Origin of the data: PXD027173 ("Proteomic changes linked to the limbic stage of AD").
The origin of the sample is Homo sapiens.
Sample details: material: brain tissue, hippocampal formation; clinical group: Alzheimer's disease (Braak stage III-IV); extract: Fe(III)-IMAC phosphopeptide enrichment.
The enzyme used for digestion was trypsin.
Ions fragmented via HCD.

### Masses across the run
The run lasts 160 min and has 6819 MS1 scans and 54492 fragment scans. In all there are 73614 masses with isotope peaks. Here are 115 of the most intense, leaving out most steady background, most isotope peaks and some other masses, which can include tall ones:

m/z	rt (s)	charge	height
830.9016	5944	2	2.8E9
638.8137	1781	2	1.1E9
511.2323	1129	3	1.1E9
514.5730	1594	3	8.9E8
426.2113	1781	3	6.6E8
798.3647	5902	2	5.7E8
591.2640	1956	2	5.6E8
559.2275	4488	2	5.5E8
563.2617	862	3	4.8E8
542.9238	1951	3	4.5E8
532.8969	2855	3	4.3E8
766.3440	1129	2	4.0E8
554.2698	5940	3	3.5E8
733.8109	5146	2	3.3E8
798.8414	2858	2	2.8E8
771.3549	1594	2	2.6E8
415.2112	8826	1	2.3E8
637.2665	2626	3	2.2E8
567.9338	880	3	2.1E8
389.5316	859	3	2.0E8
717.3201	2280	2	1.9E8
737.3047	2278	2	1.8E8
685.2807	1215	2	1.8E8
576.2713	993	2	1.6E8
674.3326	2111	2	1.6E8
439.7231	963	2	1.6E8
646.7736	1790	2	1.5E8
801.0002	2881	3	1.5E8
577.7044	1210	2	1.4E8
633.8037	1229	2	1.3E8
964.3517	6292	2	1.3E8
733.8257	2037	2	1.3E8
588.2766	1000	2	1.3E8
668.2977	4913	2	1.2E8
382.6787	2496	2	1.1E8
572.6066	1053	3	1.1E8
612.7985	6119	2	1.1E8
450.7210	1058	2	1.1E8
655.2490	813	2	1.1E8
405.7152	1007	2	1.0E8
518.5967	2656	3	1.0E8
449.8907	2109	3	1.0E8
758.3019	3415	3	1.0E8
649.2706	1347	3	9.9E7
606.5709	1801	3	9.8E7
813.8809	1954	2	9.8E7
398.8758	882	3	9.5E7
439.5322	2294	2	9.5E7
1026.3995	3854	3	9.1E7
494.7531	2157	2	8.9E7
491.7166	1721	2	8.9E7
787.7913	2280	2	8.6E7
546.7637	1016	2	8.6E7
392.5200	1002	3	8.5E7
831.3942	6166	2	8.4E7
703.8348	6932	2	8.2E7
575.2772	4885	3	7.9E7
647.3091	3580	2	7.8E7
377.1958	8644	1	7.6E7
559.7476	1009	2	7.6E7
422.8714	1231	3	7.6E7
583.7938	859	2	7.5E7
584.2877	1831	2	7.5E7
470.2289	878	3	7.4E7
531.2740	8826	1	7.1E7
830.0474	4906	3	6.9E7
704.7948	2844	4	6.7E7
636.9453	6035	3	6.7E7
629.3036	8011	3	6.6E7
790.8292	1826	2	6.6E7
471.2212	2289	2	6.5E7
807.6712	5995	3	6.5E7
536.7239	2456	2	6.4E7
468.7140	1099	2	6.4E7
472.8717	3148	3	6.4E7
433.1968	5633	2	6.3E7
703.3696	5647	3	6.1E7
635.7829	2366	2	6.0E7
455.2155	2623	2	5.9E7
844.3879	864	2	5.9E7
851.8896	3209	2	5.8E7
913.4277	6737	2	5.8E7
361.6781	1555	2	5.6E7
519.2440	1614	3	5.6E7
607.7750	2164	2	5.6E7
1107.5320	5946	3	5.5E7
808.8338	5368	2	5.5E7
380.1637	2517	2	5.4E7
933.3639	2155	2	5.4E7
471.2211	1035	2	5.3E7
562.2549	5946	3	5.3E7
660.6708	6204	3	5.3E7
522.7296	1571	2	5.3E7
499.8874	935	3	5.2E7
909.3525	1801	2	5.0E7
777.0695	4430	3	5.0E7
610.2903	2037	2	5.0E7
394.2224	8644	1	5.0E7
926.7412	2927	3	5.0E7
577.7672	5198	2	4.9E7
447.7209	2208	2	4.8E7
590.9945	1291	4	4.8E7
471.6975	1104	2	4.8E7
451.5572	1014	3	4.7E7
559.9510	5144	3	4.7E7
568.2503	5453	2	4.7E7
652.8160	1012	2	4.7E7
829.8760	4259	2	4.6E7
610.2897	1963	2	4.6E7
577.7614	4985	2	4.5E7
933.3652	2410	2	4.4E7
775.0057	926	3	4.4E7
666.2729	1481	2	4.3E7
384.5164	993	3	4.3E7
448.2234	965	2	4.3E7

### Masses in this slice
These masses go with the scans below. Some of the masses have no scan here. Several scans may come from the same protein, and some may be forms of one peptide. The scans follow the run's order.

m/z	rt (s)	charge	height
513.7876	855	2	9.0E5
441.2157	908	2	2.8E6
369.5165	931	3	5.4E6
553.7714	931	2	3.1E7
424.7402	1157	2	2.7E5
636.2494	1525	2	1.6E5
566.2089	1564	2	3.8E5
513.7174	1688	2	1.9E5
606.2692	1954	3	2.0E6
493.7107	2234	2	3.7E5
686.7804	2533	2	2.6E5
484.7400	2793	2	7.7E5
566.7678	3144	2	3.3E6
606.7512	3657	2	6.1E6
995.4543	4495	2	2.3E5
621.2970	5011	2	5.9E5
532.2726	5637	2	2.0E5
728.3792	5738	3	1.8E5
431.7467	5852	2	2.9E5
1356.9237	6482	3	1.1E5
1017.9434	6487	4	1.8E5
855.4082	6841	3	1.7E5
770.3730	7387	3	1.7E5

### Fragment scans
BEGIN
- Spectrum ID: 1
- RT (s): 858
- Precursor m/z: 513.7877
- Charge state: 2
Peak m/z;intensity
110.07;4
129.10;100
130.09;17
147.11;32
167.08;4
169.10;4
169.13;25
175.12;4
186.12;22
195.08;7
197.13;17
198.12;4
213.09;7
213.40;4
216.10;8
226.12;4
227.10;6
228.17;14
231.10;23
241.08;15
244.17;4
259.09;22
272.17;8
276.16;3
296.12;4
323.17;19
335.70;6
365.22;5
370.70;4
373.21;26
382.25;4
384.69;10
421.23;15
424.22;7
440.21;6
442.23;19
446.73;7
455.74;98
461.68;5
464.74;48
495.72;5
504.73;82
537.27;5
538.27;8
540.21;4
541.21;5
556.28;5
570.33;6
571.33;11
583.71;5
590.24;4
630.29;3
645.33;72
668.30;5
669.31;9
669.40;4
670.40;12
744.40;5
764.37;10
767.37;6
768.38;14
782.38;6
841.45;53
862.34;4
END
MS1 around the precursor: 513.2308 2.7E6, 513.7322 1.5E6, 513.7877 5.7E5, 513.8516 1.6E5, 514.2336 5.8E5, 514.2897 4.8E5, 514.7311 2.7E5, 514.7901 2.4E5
Assignments:
- 175.12: y1
- 645.33: y6
- 323.17: y6++
- 744.40: y7
- 841.45: y8
- 421.23: y8++
- 186.12: b2
- 382.25: b4
- 169.10: b2-NH3
- 365.22: b4-NH3
Call: GKPVPTQGSR (probable, 90%)
Protein: 2',3'-cyclic-nucleotide 3'-phosphodiesterase (CNP, P09543)

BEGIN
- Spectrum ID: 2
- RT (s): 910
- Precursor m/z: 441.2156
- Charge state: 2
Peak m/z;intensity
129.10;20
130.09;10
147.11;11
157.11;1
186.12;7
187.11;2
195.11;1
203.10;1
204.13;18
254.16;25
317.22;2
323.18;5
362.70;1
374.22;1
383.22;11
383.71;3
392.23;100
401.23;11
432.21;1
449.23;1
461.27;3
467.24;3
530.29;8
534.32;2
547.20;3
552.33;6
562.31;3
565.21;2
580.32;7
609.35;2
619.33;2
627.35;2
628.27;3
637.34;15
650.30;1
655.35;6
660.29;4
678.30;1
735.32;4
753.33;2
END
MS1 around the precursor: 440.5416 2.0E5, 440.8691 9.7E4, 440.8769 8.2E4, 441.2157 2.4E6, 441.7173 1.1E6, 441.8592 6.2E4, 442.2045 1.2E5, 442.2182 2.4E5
Assignments:
- 147.11: y1
- 204.13: y2
- 317.22: y3
- 461.27: y5
- 628.27: y6
- 254.16: b2
- 565.21: b5
- 678.30: b6
- 735.32: b7
- 129.10: y1-H2O
- 130.09: y1-NH3
- 186.12: y2-H2O
- 187.11: y2-NH3
- 530.29: y6-H3PO4
- 627.35: y7-H3PO4
- 323.18: b3-H3PO4
- 467.24: b5-H3PO4
- 547.20: b5-H2O
- 580.32: b6-H3PO4
- 660.29: b6-H2O
- 637.34: b7-H3PO4
- 650.30: a6
- 392.23: precursor-H3PO4++
- 432.21: precursor-H2O++
Call: RPS[+79.9663]GSLGK (secure, 99%)
Protein: G-protein coupled receptor family C group 5 member B (GPRC5B, Q9NZH0)

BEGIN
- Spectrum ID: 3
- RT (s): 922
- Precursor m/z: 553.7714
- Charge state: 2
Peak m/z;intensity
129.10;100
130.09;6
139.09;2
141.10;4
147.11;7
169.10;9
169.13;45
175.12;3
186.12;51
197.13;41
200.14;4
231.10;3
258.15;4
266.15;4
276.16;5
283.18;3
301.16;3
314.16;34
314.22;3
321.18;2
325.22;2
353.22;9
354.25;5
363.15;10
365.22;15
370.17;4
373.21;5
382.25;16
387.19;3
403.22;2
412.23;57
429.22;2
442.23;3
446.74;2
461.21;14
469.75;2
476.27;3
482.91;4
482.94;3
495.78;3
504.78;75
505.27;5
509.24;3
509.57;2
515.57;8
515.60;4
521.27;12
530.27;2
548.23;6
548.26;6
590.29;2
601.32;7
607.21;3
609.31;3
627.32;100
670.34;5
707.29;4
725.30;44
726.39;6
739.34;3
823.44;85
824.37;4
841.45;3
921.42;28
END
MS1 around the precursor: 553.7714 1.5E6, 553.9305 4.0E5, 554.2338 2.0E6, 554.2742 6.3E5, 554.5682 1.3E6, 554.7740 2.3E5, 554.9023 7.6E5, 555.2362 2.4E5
Against scan 1, the neutral mass is about 79.97 Da heavier. Recurring here: scan 1's b2, b4 and y1. Moved by the same mass, divided by the ion's charge: scan 1's y6 to 725.30, y6++ to 363.15, y7 to 824.37, y8 to 921.42, y8++ to 461.21.
Assignments:
- 175.12: y1
- 725.30: y6
- 363.15: y6++
- 824.37: y7
- 921.42: y8
- 461.21: y8++
- 186.12: b2
- 283.18: b3
- 382.25: b4
- 301.16: y3-H3PO4
- 429.22: y4-H3PO4
- 530.27: y5-H3PO4
- 627.32: y6-H3PO4
- 707.29: y6-H2O
- 314.16: y6-H3PO4++
- 726.39: y7-H3PO4
- 823.44: y8-H3PO4
- 412.23: y8-H3PO4++
- 476.27: y9-H3PO4++
- 169.10: b2-NH3
- 266.15: b3-NH3
- 365.22: b4-NH3
- 354.25: a4
- 504.78: precursor-H3PO4++
- 169.13: int PV-CO
- 197.13: int PV
- 325.22: int KPV
Call: GKPVPTQGS[+79.9663]R (probable, 95%)
Protein: 2',3'-cyclic-nucleotide 3'-phosphodiesterase (CNP, P09543)

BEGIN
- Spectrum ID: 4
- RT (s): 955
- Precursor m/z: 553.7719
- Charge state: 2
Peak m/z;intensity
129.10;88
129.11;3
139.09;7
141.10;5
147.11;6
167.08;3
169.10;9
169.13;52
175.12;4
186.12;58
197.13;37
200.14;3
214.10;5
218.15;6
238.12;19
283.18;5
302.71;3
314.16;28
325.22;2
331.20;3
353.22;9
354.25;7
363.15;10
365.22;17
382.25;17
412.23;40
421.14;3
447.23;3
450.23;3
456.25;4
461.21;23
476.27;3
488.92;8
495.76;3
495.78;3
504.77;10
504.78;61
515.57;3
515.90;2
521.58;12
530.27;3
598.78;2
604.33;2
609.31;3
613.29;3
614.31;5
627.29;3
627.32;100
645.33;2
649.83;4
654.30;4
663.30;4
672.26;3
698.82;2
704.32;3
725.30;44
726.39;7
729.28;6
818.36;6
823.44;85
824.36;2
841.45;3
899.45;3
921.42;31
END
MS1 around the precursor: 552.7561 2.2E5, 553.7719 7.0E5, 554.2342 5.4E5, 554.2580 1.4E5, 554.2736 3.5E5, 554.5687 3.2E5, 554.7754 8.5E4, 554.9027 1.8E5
The same precursor as scan 3. A modification may sit on another residue here, which would move the fragments between the two sites. The peaks in common include scan 3's b3, b4, y1, y6, y6++, y7, y8 and y8++.
Assignments:
- 175.12: y1
- 447.23: y4
- 725.30: y6
- 363.15: y6++
- 824.36: y7
- 921.42: y8
- 461.21: y8++
- 186.12: b2
- 283.18: b3
- 382.25: b4
- 530.27: y5-H3PO4
- 627.32: y6-H3PO4
- 314.16: y6-H3PO4++
- 726.39: y7-H3PO4
- 823.44: y8-H3PO4
- 412.23: y8-H3PO4++
- 476.27: y9-H3PO4++
- 169.10: b2-NH3
- 365.22: b4-NH3
- 354.25: a4
- 504.78: precursor-H3PO4++
- 169.13: int PV-CO
- 197.13: int PV
- 325.22: int KPV
Call: GKPVPT[+79.9663]QGSR (probable, 90%); else GKPVPTQGS[+79.9663]R (outside chance, 10%)
Positional isomers that this scan does not fully resolve.
Protein: 2',3'-cyclic-nucleotide 3'-phosphodiesterase (CNP, P09543)

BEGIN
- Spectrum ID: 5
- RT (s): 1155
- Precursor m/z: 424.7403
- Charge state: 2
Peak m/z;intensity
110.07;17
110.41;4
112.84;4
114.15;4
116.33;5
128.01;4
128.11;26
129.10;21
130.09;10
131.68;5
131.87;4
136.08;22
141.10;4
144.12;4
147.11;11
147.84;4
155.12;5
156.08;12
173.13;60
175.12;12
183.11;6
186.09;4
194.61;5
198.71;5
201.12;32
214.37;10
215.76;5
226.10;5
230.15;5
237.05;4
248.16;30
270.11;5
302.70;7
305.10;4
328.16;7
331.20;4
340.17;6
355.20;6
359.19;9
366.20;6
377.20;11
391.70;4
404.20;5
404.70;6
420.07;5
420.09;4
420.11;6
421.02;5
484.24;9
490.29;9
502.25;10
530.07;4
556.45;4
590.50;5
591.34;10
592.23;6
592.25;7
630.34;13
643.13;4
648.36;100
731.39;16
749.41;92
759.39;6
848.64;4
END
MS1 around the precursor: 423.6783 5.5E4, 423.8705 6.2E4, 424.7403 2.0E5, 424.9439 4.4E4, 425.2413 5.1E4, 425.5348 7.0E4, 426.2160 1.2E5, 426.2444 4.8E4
Assignments:
- 147.11: y1
- 248.16: y2
- 377.20: y3
- 490.29: y4
- 591.34: y5
- 648.36: y6
- 749.41: y7
- 201.12: b2
- 359.19: b4
- 129.10: y1-H2O
- 130.09: y1-NH3
- 630.34: y6-H2O
- 731.39: y7-H2O
- 366.20: y7-H2O++
- 183.11: b2-H2O
- 173.13: a2
- 230.15: a3
- 331.20: a4
Call: VTGTLETK (secure, 99%)
Protein: Non-selective voltage-gated ion channel VDAC2 (VDAC2, P45880)

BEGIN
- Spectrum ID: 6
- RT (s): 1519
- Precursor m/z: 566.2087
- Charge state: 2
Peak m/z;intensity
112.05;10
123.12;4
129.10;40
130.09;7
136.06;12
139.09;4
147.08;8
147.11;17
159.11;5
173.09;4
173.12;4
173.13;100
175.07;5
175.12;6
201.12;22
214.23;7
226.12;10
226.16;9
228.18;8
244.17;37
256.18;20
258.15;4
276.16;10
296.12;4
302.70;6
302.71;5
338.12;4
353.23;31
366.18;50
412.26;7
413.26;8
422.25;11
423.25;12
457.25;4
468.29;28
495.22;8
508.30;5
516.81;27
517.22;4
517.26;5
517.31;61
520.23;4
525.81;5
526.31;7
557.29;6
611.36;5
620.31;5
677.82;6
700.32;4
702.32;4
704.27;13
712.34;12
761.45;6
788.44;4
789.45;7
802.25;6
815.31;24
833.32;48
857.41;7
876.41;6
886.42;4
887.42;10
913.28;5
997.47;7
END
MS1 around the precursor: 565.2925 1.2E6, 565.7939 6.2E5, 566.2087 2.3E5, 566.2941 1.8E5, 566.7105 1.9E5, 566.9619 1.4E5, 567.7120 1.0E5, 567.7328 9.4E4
Assignments:
- 147.11: y1
- 276.16: y2
- 520.23: y4
- 201.12: b2
- 129.10: y1-H2O
- 130.09: y1-NH3
- 258.15: y2-H2O
- 833.32: y7-H3PO4
- 913.28: y7-H2O
- 173.13: a2
- 517.22: precursor-H3PO4++
Call: LSDS[+79.9663]EDEEK (secure, 98%)
Protein: Protein IWS1 homolog (IWS1, Q96ST2) (or a close relative)

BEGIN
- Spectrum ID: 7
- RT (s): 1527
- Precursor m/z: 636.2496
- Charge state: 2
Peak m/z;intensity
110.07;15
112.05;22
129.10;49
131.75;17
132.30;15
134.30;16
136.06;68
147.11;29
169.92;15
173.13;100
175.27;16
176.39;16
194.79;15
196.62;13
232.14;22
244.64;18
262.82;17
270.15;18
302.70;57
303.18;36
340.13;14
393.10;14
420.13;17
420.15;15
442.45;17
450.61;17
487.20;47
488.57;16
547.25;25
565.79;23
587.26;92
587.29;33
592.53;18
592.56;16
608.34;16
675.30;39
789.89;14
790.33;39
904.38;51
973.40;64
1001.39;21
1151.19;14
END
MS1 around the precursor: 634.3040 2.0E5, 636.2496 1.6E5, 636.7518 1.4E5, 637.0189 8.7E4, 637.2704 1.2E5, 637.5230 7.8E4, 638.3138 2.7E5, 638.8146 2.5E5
Assignments:
- 232.14: y2
- 303.18: y3
- 547.25: y5
- 675.30: y6
- 790.33: y7
- 904.38: y9
- 973.40: y10-H3PO4
- 487.20: y10-H3PO4++
- 270.15: b3-H3PO4
- 173.13: a2
- 587.26: precursor-H3PO4++
Call: SLS[+79.9663]GGDQEDAGR (secure, 98%)
Protein: N-acetyl-D-glucosamine kinase (NAGK, Q9UJ70)

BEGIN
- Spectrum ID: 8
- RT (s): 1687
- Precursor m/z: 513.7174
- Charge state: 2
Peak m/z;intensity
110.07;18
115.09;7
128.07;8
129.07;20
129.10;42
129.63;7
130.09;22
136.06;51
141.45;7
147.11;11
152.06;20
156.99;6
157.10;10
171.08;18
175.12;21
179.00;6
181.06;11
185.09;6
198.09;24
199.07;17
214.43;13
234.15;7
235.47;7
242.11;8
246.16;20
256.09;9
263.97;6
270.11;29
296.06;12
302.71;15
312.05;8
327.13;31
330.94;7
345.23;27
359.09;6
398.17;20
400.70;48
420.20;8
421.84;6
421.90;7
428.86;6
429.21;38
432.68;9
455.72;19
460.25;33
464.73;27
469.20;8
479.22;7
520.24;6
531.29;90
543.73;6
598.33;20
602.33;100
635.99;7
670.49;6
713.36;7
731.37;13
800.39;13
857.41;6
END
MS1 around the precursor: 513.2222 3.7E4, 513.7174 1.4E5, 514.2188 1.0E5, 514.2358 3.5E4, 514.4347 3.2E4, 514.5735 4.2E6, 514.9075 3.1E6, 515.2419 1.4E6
Assignments:
- 175.12: y1
- 246.16: y2
- 345.23: y3
- 460.25: y4
- 531.29: y5
- 602.33: y6
- 731.37: y7
- 129.07: b2
- 296.06: b3
- 713.36: y7-H2O
- 800.39: y8-H3PO4
- 400.70: y8-H3PO4++
- 857.41: y9-H3PO4
- 429.21: y9-H3PO4++
- 198.09: b3-H3PO4
- 327.13: b4-H3PO4
- 398.17: b5-H3PO4
- 469.20: b6-H3PO4
- 464.73: precursor-H3PO4++
Call: AGS[+79.9663]EAADVAR (secure, 99%)
Protein: A-kinase anchor protein 5 (AKAP5, P24588)

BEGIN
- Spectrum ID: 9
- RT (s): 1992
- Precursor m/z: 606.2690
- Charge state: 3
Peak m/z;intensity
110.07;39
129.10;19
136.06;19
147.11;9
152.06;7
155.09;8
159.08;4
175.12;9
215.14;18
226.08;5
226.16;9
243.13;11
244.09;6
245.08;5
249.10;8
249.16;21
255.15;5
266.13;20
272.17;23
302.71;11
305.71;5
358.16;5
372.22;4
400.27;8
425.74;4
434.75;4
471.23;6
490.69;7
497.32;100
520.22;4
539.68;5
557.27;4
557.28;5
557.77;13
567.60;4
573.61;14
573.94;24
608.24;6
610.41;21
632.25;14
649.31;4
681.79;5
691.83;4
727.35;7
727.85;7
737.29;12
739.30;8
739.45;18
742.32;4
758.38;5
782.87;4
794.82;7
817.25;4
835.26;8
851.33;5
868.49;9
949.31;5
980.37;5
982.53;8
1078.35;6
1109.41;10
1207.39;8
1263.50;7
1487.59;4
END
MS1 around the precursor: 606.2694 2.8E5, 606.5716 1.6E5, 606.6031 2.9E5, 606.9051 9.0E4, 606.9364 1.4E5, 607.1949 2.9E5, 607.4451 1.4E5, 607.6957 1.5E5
Assignments:
- 175.12: y1
- 272.17: y2
- 400.27: y3
- 497.32: y4
- 249.16: y4++
- 610.41: y5
- 305.71: y5++
- 739.45: y6
- 868.49: y7
- 434.75: y7++
- 982.53: y8
- 266.13: b2
- 835.26: b7
- 949.31: b8
- 1078.35: b9
- 539.68: b9++
- 1207.39: b10
- 255.15: y2-NH3
- 425.74: y7-H2O++
- 691.83: y12-H3PO4++
- 727.35: y13-H3PO4++
- 249.10: b2-NH3
- 608.24: b6-H3PO4
- 737.29: b7-H3PO4
- 817.25: b7-H2O
- 851.33: b8-H3PO4
- 980.37: b9-H3PO4
- 490.69: b9-H3PO4++
- 1109.41: b10-H3PO4
- 573.61: precursor-H3PO4+++
- 215.14: int EL-CO
- 226.08: int EN-H2O
- 226.16: int PK
- 243.13: int EL
- 244.09: int EN
- 110.07: immonium H
- 573.94: precursor-H3PO4+++ M+1
- 727.85: y13-H3PO4++ M+1
Call: HQAS[+79.9663]DSENEELPKPR (uncertain, 55%); else HQASDS[+79.9663]ENEELPKPR (uncertain, 45%)
Positional isomers that this scan does not fully resolve.
Protein: Protein IWS1 homolog (IWS1, Q96ST2)

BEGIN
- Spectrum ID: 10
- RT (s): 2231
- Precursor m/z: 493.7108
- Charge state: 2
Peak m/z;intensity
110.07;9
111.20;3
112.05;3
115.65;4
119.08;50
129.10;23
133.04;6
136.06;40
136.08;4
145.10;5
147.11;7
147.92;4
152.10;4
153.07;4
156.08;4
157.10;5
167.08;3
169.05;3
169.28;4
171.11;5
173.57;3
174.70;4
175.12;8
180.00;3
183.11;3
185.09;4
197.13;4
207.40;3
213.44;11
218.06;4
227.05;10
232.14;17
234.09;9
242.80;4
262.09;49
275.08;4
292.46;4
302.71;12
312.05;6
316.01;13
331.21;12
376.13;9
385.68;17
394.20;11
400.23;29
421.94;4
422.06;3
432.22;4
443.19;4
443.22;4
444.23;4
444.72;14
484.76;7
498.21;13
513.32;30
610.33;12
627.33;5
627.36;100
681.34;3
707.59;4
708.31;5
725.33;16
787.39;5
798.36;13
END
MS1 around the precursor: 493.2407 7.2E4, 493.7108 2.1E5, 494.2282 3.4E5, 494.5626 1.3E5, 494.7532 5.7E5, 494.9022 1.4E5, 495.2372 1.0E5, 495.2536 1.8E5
Assignments:
- 175.12: y1
- 232.14: y2
- 331.21: y3
- 498.21: y4
- 725.33: y6
- 443.19: y7++
- 262.09: b2
- 376.13: b3
- 400.23: y4-H3PO4
- 513.32: y5-H3PO4
- 627.36: y6-H3PO4
- 708.31: y6-NH3
- 787.39: y7-H3PO4
- 394.20: y7-H3PO4++
- 234.09: a2
- 444.72: precursor-H3PO4++
- 129.10: int VG-CO
- 157.10: int VG
- 275.08: int C[+57.0215]N
- 133.04: immonium C(cam)
Call: TC[+57.0215]NIS[+79.9663]VGR (secure, 99%)
Protein: Phytanoyl-CoA hydroxylase-interacting protein-like (PHYHIPL, Q96FC7) (or a close relative)

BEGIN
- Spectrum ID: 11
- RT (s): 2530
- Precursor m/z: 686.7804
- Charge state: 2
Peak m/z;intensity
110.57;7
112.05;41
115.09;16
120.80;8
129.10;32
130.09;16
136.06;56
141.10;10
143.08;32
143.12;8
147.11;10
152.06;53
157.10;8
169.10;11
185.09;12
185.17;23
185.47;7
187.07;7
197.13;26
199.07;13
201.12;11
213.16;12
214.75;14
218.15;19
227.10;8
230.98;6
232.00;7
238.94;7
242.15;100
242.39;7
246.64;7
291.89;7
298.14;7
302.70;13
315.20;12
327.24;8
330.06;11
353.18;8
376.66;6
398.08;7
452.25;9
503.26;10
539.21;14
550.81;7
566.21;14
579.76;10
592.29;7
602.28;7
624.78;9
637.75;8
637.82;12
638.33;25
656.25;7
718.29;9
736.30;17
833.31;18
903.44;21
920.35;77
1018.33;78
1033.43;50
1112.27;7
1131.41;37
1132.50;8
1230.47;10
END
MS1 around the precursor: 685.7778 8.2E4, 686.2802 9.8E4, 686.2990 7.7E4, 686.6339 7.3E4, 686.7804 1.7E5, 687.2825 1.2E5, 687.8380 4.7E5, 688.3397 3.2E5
Assignments:
- 147.11: y1
- 1018.33: y8
- 1131.41: y9
- 566.21: y9++
- 1230.47: y10
- 143.08: b2
- 242.15: b3
- 129.10: y1-H2O
- 130.09: y1-NH3
- 718.29: y6-H3PO4
- 833.31: y7-H3PO4
- 920.35: y8-H3PO4
- 1033.43: y9-H3PO4
- 1132.50: y10-H3PO4
- 115.09: a2
- 185.17: int VL-CO
- 201.12: int LS
- 213.16: int VL
Call: AAVLSDS[+79.9663]EDEEK (favoured, 70%); else AAVLS[+79.9663]DSEDEEK (outside chance, 30%)
Positional isomers that this scan does not fully resolve.
Protein: Protein IWS1 homolog (IWS1, Q96ST2)

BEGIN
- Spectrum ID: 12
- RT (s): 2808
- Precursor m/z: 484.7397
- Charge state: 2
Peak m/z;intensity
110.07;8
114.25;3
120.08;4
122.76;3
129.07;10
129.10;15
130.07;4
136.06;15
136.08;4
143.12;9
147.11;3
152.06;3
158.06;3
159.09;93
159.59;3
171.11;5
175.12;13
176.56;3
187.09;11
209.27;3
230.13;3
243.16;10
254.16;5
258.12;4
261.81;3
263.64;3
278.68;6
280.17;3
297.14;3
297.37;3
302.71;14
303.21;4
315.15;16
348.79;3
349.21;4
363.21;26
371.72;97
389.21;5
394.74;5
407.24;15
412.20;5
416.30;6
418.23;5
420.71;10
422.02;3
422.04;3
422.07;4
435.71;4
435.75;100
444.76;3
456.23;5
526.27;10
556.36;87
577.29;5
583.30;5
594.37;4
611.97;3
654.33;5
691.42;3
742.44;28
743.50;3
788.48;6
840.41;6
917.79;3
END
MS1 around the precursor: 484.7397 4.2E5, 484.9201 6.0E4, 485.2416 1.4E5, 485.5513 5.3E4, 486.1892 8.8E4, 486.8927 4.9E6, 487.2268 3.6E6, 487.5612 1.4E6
Assignments:
- 175.12: y1
- 303.21: y2
- 416.30: y3
- 583.30: y4
- 654.33: y5
- 840.41: y6
- 420.71: y6++
- 456.23: y7++
- 129.07: b2
- 315.15: b3
- 243.16: y4-H3PO4++
- 556.36: y5-H3PO4
- 278.68: y5-H3PO4++
- 742.44: y6-H3PO4
- 371.72: y6-H3PO4++
- 412.20: y6-NH3++
- 407.24: y7-H3PO4++
- 297.14: b3-H2O
- 435.75: precursor-H3PO4++
- 230.13: int AW-CO
- 258.12: int AW
- 159.09: immonium W
Call: GAWAS[+79.9663]LKR (secure, 99%)
Protein: A-kinase anchor protein 5 (AKAP5, P24588)

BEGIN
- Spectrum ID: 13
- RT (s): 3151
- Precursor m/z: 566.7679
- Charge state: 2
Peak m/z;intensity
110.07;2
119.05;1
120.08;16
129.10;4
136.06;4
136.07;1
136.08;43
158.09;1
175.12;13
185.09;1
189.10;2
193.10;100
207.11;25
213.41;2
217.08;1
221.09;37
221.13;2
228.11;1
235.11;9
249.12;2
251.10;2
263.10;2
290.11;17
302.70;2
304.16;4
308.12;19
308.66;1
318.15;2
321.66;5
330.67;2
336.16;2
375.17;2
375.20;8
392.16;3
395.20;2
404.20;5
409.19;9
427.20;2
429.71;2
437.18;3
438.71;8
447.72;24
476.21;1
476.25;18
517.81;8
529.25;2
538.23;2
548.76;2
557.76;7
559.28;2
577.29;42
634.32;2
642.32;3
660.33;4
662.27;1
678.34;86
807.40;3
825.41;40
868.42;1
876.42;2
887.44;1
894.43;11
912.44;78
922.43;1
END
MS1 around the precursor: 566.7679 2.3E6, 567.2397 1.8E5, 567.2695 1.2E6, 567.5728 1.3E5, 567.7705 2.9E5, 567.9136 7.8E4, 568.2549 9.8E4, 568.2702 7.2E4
Assignments:
- 175.12: y1
- 304.16: y2
- 375.20: y3
- 476.25: y4
- 577.29: y5
- 678.34: y6
- 825.41: y7
- 912.44: y8
- 221.09: b2
- 308.12: b3
- 158.09: y1-NH3
- 559.28: y5-H2O
- 660.33: y6-H2O
- 330.67: y6-H2O++
- 807.40: y7-H2O
- 404.20: y7-H2O++
- 894.43: y8-H2O
- 447.72: y8-H2O++
- 529.25: y9-H2O++
- 290.11: b3-H2O
- 437.18: b4-H2O
- 538.23: b5-H2O
- 193.10: a2
- 557.76: precursor-H2O++
- 207.11: int SF-CO
- 221.13: int FT-CO
- 235.11: int SF
- 249.12: int FT
- 251.10: int YS
- 318.15: int SFT-H2O
- 336.16: int SFT
- 120.08: immonium F
- 136.08: immonium Y
Call: GYSFTTTAER (secure, 99%)
Protein: Actin, cytoplasmic 2 (ACTG1, P63261) (or a close relative)

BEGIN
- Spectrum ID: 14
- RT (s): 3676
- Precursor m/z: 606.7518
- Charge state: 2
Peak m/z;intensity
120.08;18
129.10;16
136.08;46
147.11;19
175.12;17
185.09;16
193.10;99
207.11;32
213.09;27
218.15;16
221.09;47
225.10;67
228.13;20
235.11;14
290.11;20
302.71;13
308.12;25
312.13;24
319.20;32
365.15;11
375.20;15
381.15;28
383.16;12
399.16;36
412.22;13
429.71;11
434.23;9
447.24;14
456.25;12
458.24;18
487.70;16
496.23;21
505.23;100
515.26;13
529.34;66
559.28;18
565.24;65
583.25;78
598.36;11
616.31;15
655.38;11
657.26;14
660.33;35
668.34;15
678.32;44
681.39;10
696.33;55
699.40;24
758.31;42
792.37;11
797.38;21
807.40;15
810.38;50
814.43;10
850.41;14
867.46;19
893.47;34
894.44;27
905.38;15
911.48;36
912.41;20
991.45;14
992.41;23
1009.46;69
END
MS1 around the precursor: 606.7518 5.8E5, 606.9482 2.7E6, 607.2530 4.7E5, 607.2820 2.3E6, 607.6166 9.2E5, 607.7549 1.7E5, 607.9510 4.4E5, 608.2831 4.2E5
Relative to scan 13, this peptide measures about 79.97 Da heavier. Recurring here: that scan's b2, b3, y1 and y3. Shifted by that mass: that scan's y5 to 657.26, y6 to 758.31, y7 to 905.38, y8 to 992.41.
Assignments:
- 175.12: y1
- 375.20: y3
- 657.26: y5
- 758.31: y6
- 905.38: y7
- 992.41: y8
- 221.09: b2
- 308.12: b3
- 458.24: y4-H3PO4
- 559.28: y5-H3PO4
- 660.33: y6-H3PO4
- 807.40: y7-H3PO4
- 894.44: y8-H3PO4
- 487.70: y8-H2O++
- 290.11: b3-H2O
- 193.10: a2
- 120.08: immonium F
- 136.08: immonium Y
Call: GYSFTTT[+79.9663]AER (probable, 90%); else GYSFTT[+79.9663]TAER (outside chance, 5%)
Positional isomers that this scan does not fully resolve.
Protein: Actin, cytoplasmic 2 (ACTG1, P63261) (or a close relative)

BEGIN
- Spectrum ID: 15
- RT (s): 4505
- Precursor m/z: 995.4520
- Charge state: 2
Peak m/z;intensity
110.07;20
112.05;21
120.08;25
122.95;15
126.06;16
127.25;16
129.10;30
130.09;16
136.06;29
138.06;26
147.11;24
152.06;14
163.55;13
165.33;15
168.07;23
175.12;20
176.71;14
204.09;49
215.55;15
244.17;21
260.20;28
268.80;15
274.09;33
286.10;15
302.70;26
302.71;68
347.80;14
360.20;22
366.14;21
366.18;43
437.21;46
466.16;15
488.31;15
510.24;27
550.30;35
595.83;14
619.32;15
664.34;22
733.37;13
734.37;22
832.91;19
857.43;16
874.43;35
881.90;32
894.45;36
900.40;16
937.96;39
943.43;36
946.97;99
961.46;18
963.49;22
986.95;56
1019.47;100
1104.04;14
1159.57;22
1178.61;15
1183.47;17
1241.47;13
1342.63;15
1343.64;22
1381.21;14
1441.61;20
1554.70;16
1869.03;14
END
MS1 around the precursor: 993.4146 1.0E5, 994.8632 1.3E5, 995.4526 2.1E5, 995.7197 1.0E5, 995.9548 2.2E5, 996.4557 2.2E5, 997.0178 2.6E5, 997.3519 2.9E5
Assignments:
- 147.11: y1
- 260.20: y2
- 488.31: y4
- 874.43: y7
- 961.46: y8
- 1159.57: y10
- 366.18: b3
- 437.21: b4
- 550.30: b5
- 664.34: b6
- 129.10: y1-H2O
- 130.09: y1-NH3
- 1342.63: y12-H3PO4
- 733.37: b7-H3PO4
- 986.95: precursor-NH3++
- 110.07: immonium H
- 1343.64: y12-H3PO4 M+1
Call: LDHALNS[+79.9663]PTSPC[+57.0215]EEVIK (secure, 99%)
Protein: Phytanoyl-CoA hydroxylase-interacting protein-like (PHYHIPL, Q96FC7)

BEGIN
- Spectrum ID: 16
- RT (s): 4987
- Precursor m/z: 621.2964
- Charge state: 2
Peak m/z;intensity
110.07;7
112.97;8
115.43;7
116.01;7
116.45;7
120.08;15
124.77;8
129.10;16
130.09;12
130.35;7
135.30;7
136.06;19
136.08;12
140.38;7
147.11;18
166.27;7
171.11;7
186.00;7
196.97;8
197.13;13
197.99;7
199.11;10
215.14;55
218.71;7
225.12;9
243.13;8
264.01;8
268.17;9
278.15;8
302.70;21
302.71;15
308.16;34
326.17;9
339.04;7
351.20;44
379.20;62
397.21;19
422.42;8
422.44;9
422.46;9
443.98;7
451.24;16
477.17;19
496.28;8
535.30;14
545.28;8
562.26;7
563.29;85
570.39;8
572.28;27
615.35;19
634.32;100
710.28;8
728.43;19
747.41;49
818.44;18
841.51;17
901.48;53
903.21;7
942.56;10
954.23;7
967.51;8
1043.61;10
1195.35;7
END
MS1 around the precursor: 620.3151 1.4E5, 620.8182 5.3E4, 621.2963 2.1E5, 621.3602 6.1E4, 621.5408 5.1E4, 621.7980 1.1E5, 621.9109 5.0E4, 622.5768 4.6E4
Assignments:
- 147.11: y1
- 278.15: y2
- 379.20: y3
- 563.29: y5
- 634.32: y6
- 747.41: y7
- 818.44: y8
- 243.13: b2
- 129.10: y1-H2O
- 130.09: y1-NH3
- 545.28: y5-H2O
- 901.48: y9-H3PO4
- 451.24: y9-H3PO4++
- 225.12: b2-H2O
- 326.17: b3-H3PO4
- 397.21: b4-H3PO4
- 477.17: b4-H2O
- 215.14: a2
Call: EIT[+79.9663]ALAPSTMK (secure, 99%)
Protein: Actin, cytoplasmic 2 (ACTG1, P63261) (or a close relative)

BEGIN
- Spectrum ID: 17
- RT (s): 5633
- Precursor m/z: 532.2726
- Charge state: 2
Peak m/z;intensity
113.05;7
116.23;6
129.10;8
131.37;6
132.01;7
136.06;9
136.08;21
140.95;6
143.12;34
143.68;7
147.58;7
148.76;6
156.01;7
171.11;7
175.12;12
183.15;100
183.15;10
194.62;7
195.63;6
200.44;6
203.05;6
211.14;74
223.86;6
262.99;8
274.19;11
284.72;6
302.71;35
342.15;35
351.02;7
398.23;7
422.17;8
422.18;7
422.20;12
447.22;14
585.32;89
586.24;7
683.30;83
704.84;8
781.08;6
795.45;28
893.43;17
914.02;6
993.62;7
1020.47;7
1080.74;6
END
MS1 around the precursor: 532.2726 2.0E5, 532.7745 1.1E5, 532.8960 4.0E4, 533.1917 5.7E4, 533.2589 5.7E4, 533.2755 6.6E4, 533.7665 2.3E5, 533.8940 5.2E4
Assignments:
- 175.12: y1
- 274.19: y2
- 586.24: y4
- 683.30: y5
- 342.15: y5++
- 893.43: y7
- 447.22: y7++
- 171.11: b2
- 585.32: y5-H3PO4
- 795.45: y7-H3PO4
- 398.23: y7-H3PO4++
- 143.12: a2
- 183.15: int PL-CO
- 211.14: int PL
Call: AVPLPMT[+79.9663]VR (secure, 99%)
Protein: Phytanoyl-CoA hydroxylase-interacting protein-like (PHYHIPL, Q96FC7) (or a close relative)

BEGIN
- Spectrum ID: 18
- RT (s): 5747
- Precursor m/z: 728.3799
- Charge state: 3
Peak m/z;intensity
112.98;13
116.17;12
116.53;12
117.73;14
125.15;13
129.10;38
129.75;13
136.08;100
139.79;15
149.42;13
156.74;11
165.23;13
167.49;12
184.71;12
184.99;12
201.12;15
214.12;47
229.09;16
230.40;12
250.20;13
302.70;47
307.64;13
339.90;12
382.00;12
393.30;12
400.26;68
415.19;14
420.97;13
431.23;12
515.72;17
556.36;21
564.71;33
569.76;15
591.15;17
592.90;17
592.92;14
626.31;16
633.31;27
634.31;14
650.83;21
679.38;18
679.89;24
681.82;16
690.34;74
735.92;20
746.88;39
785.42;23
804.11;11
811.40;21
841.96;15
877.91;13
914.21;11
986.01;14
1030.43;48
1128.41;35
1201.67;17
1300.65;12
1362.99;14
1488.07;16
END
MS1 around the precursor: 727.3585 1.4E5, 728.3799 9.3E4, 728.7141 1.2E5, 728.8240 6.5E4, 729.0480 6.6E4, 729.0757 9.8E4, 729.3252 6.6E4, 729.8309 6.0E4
Assignments:
- 400.26: y4
- 556.36: y5
- 214.12: b2
- 415.19: b4
- 785.42: b8
- 129.10: y1-H2O
- 1201.67: y11-H3PO4
- 679.38: y13-H3PO4++
- 735.92: y14-H3PO4++
- 136.08: immonium Y
- 679.89: y13-H3PO4++ M+1
Call: VNNSSLIGVGYT[+79.9663]QTLRPGVK (uncertain, 50%); else VNNSSLIGVGYTQT[+79.9663]LRPGVK (uncertain, 40%)
Positional isomers that this scan does not fully resolve.
Protein: Non-selective voltage-gated ion channel VDAC2 (VDAC2, P45880)

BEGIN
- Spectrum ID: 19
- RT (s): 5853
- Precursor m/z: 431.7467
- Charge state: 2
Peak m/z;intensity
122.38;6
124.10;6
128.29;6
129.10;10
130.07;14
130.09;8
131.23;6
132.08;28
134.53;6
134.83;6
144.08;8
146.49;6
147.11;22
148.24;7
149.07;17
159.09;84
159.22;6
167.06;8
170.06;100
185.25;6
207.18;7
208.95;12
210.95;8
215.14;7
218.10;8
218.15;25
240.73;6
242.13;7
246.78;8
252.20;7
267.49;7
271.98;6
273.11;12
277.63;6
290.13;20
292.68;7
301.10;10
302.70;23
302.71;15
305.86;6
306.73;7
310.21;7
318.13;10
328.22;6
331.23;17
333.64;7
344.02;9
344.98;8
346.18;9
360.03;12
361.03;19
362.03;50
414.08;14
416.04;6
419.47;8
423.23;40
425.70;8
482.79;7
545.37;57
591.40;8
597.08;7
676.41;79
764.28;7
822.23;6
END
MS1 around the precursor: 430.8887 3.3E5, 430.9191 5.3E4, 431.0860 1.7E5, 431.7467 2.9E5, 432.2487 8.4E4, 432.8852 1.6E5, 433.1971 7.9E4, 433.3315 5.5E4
Assignments:
- 147.11: y1
- 218.15: y2
- 331.23: y3
- 545.37: y5
- 676.41: y6
- 318.13: b2
- 129.10: y1-H2O
- 130.09: y1-NH3
- 290.13: a2
- 423.23: precursor-NH3++
- 310.21: int LTL-H2O
- 328.22: int LTL
- 346.18: int MLT
- 159.09: immonium W
Call: WMLTLAK (secure, 98%)
Protein: 2',3'-cyclic-nucleotide 3'-phosphodiesterase (CNP, P09543)

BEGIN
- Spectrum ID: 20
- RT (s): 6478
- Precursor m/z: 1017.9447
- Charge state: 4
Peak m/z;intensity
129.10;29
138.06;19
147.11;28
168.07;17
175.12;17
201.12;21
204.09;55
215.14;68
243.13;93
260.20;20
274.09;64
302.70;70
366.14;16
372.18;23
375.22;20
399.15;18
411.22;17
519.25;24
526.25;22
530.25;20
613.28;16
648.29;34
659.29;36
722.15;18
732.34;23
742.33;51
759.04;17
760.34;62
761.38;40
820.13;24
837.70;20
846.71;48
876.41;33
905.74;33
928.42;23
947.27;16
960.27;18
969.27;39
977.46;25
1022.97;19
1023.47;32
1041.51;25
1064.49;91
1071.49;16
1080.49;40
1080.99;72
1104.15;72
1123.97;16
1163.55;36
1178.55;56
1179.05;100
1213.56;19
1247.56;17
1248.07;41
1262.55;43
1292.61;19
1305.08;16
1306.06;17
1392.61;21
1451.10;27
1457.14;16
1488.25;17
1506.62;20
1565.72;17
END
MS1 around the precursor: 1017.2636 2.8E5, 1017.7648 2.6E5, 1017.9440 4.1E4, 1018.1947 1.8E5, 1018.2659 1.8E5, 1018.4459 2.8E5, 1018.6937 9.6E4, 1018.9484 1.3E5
Assignments:
- 175.12: y1
- 519.25: y4
- 648.29: y5
- 761.38: y6
- 876.41: y7
- 977.46: y8
- 1064.49: y9
- 1163.55: y10
- 1022.97: y17++
- 1080.49: y18++
- 1178.55: y20++
- 243.13: b2
- 372.18: b3
- 530.25: b5
- 659.29: b6
- 760.34: b7
- 928.42: b9
- 1041.51: b10
- 1071.49: y18-H2O++
- 742.33: b7-H2O
- 215.14: a2
- 732.34: a7
- 411.22: int PALE
- 526.25: int PALED
- 613.28: int PALEDS
- 1023.47: y17++ M+1
- 1080.99: y18++ M+1
- 1179.05: y20++ M+1
Call: IEESAETPALEDSSSS[+79.9663]PVDSQQHSWQVSTDIENTER (uncertain, 55%); else IEESAETPALEDSS[+79.9663]SSPVDSQQHSWQVSTDIENTER (outside chance, 15%); else IEESAETPALEDS[+79.9663]SSSPVDSQQHSWQVSTDIENTER (outside chance, 15%); else IEESAETPALEDSSS[+79.9663]SPVDSQQHSWQVSTDIENTER (outside chance, 10%)
Positional isomers that this scan does not fully resolve.
Protein: Regulator of G-protein signaling 7-binding protein (RGS7BP, Q6MZT1)

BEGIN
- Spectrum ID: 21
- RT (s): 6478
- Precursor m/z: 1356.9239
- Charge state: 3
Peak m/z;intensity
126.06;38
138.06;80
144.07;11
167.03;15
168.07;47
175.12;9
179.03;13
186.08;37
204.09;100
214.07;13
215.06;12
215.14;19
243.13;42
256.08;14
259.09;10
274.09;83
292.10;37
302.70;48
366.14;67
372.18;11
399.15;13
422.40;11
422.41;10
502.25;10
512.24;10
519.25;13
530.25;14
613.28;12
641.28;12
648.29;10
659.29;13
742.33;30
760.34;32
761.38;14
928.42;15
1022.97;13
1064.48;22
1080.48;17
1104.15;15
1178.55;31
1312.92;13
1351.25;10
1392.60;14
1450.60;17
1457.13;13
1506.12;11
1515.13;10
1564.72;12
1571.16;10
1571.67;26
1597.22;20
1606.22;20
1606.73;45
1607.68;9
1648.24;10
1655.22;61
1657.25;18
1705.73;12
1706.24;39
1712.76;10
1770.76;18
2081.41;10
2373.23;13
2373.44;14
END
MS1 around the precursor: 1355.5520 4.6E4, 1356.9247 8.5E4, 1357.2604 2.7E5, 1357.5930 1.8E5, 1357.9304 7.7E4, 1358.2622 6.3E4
Assignments:
- 175.12: y1
- 519.25: y4
- 648.29: y5
- 761.38: y6
- 1064.48: y9
- 1564.72: y13
- 1022.97: y17++
- 1080.48: y18++
- 1178.55: y20++
- 1392.60: y24++
- 1571.16: y27++
- 1655.22: y29++
- 1705.73: y30++
- 243.13: b2
- 372.18: b3
- 530.25: b5
- 659.29: b6
- 760.34: b7
- 928.42: b9
- 1506.12: y26-NH3++
- 1606.22: y29-H3PO4++
- 512.24: b5-H2O
- 641.28: b6-H2O
- 742.33: b7-H2O
- 1712.76: b17-H3PO4
- 215.14: a2
- 502.25: a5
- 1351.25: precursor-NH3+++
- 613.28: int PALEDS
- 1571.67: y27++ M+1
- 1606.73: y29-H3PO4++ M+1
- 1706.24: y30++ M+1
Call: IEESAETPALEDSSSS[+79.9663]PVDSQQHSWQVSTDIENTER (uncertain, 55%); else IEESAETPALEDSSS[+79.9663]SPVDSQQHSWQVSTDIENTER (outside chance, 15%); else IEESAETPALEDS[+79.9663]SSSPVDSQQHSWQVSTDIENTER (outside chance, 10%); else IEESAETPALEDSS[+79.9663]SSPVDSQQHSWQVSTDIENTER (outside chance, 10%)
Positional isomers that this scan does not fully resolve.
Protein: Regulator of G-protein signaling 7-binding protein (RGS7BP, Q6MZT1)

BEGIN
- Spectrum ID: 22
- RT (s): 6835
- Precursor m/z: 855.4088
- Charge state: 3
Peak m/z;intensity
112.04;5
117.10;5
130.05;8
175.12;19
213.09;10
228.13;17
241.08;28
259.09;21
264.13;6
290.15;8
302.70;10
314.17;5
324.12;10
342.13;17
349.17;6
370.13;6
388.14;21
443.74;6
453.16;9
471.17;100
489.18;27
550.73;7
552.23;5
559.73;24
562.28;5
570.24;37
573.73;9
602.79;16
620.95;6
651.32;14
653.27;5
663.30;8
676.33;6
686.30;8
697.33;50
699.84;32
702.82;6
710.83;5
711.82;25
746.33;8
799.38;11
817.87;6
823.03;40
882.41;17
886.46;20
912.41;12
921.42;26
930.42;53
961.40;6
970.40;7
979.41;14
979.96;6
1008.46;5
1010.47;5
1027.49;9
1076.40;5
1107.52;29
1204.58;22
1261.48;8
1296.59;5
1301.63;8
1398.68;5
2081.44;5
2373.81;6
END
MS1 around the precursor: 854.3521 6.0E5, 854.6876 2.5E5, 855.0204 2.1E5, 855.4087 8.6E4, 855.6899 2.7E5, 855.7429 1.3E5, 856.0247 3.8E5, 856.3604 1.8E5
Assignments:
- 562.28: y5
- 676.33: y6
- 886.46: y8
- 443.74: y8++
- 1296.59: y11
- 228.13: b2
- 686.30: b6
- 799.38: b7
- 1027.49: b9
- 817.87: y14-H2O++
- 1010.47: b9-NH3
Call: VQEEAEILDIQTQT[+79.9663]PLNDQATK (uncertain, 60%); else VQEEAEILDIQT[+79.9663]QTPLNDQATK (outside chance, 30%)
Positional isomers that this scan does not fully resolve.
Protein: A-kinase anchor protein 5 (AKAP5, P24588)

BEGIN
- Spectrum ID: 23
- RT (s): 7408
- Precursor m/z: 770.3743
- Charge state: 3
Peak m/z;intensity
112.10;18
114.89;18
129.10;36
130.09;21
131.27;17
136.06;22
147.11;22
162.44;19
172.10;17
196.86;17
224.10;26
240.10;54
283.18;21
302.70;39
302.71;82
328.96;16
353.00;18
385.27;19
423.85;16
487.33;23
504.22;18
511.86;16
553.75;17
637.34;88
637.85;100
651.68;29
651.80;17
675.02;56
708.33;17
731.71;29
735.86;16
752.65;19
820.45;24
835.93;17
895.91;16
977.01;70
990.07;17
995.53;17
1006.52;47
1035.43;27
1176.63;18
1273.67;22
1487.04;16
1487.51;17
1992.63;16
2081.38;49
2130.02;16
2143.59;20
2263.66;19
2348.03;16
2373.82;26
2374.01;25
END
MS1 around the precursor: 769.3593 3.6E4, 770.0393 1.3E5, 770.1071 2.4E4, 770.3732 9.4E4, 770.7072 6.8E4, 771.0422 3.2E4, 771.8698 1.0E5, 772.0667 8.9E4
Assignments:
- 147.11: y1
- 487.33: y4
- 820.45: y7
- 1006.52: y9
- 1176.63: y11
- 1273.67: y12
- 637.34: y12++
- 835.93: y15++
- 977.01: y18++
- 651.68: y18+++
- 1035.43: b9
- 651.80: b12++
- 129.10: y1-H2O
- 130.09: y1-NH3
- 283.18: int PGK
- 637.85: y12++ M+1
Call: STS[+79.9663]PGKYPHPGLADFADNLIK selected as M+1 (uncertain, 45%); else S[+79.9663]TSPGKYPHPGLADFADNLIK selected as M+1 (outside chance, 35%); else ST[+79.9663]SPGKYPHPGLADFADNLIK selected as M+1 (outside chance, 10%)
Positional isomers that this scan does not fully resolve.
Protein: Rho guanine nucleotide exchange factor TIAM2 (TIAM2, Q8IVF5)

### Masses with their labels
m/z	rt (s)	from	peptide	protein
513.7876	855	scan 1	GKPVPTQGSR	CNP
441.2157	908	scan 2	RPS[+79.9663]GSLGK	GPRC5B
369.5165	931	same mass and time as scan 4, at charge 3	GKPVPT[+79.9663]QGSR (site uncertain)	CNP
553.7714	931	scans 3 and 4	GKPVPTQGS[+79.9663]R	CNP
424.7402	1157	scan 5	VTGTLETK	VDAC2
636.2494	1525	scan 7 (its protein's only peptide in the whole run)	SLS[+79.9663]GGDQEDAGR	NAGK (rests on one peptide)
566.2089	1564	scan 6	LSDS[+79.9663]EDEEK	IWS1 (or a close relative)
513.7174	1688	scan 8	AGS[+79.9663]EAADVAR	AKAP5
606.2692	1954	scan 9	HQAS[+79.9663]DSENEELPKPR (site uncertain)	IWS1
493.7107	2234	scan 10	TC[+57.0215]NIS[+79.9663]VGR	PHYHIPL (or a close relative)
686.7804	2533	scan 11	AAVLSDS[+79.9663]EDEEK (site uncertain)	IWS1
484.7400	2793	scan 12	GAWAS[+79.9663]LKR	AKAP5
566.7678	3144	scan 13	GYSFTTTAER	ACTG1 (or a close relative)
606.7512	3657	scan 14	GYSFTTT[+79.9663]AER (site uncertain)	ACTG1 (or a close relative)
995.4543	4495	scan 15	LDHALNS[+79.9663]PTSPC[+57.0215]EEVIK	PHYHIPL
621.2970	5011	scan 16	EIT[+79.9663]ALAPSTMK	ACTG1 (or a close relative)
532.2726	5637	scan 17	AVPLPMT[+79.9663]VR	PHYHIPL (or a close relative)
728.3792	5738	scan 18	VNNSSLIGVGYT[+79.9663]QTLRPGVK (site uncertain)	VDAC2
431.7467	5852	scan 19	WMLTLAK	CNP
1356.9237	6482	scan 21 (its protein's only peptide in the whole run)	IEESAETPALEDSSSS[+79.9663]PVDSQQHSWQVSTDIENTER (site uncertain)	RGS7BP (rests on one peptide)
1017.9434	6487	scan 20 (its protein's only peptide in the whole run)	IEESAETPALEDSSSS[+79.9663]PVDSQQHSWQVSTDIENTER (site uncertain)	RGS7BP (rests on one peptide)
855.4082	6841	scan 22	VQEEAEILDIQTQT[+79.9663]PLNDQATK (site uncertain)	AKAP5
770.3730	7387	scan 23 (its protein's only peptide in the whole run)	STS[+79.9663]PGKYPHPGLADFADNLIK selected as M+1 (site uncertain)	TIAM2 (rests on one peptide)

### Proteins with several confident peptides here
- Scans 1, 3, 4 and 19: 2 peptides of 2',3'-cyclic-nucleotide 3'-phosphodiesterase (CNP, P09543). These scans cover residues 380-386 and 401-410 of its 421 residues.
- Scans 5 and 18: 2 peptides of Non-selective voltage-gated ion channel VDAC2 (VDAC2, P45880). These scans cover residues 65-72 and 248-267 of its 294 residues.
- Scans 6, 9 and 11: 3 peptides of Protein IWS1 homolog (IWS1, Q96ST2). These scans cover residues 232-246 and 394-405 of its 819 residues. 1 of the peptides could also come from a close relative.
- Scans 8, 12 and 22: 3 peptides of A-kinase anchor protein 5 (AKAP5, P24588). These scans cover residues 51-60, 77-84 and 154-175 of its 427 residues.
- Scans 10, 15 and 17: 3 peptides of Phytanoyl-CoA hydroxylase-interacting protein-like (PHYHIPL, Q96FC7). These scans cover residues 6-22, 111-119 and 369-376 of its 376 residues. 2 of the peptides could also come from a close relative.
- Scans 13, 14 and 16: 2 peptides of Actin, cytoplasmic 2 (ACTG1, P63261). These scans cover residues 197-206 and 316-326 of its 375 residues. Each could also come from a close relative.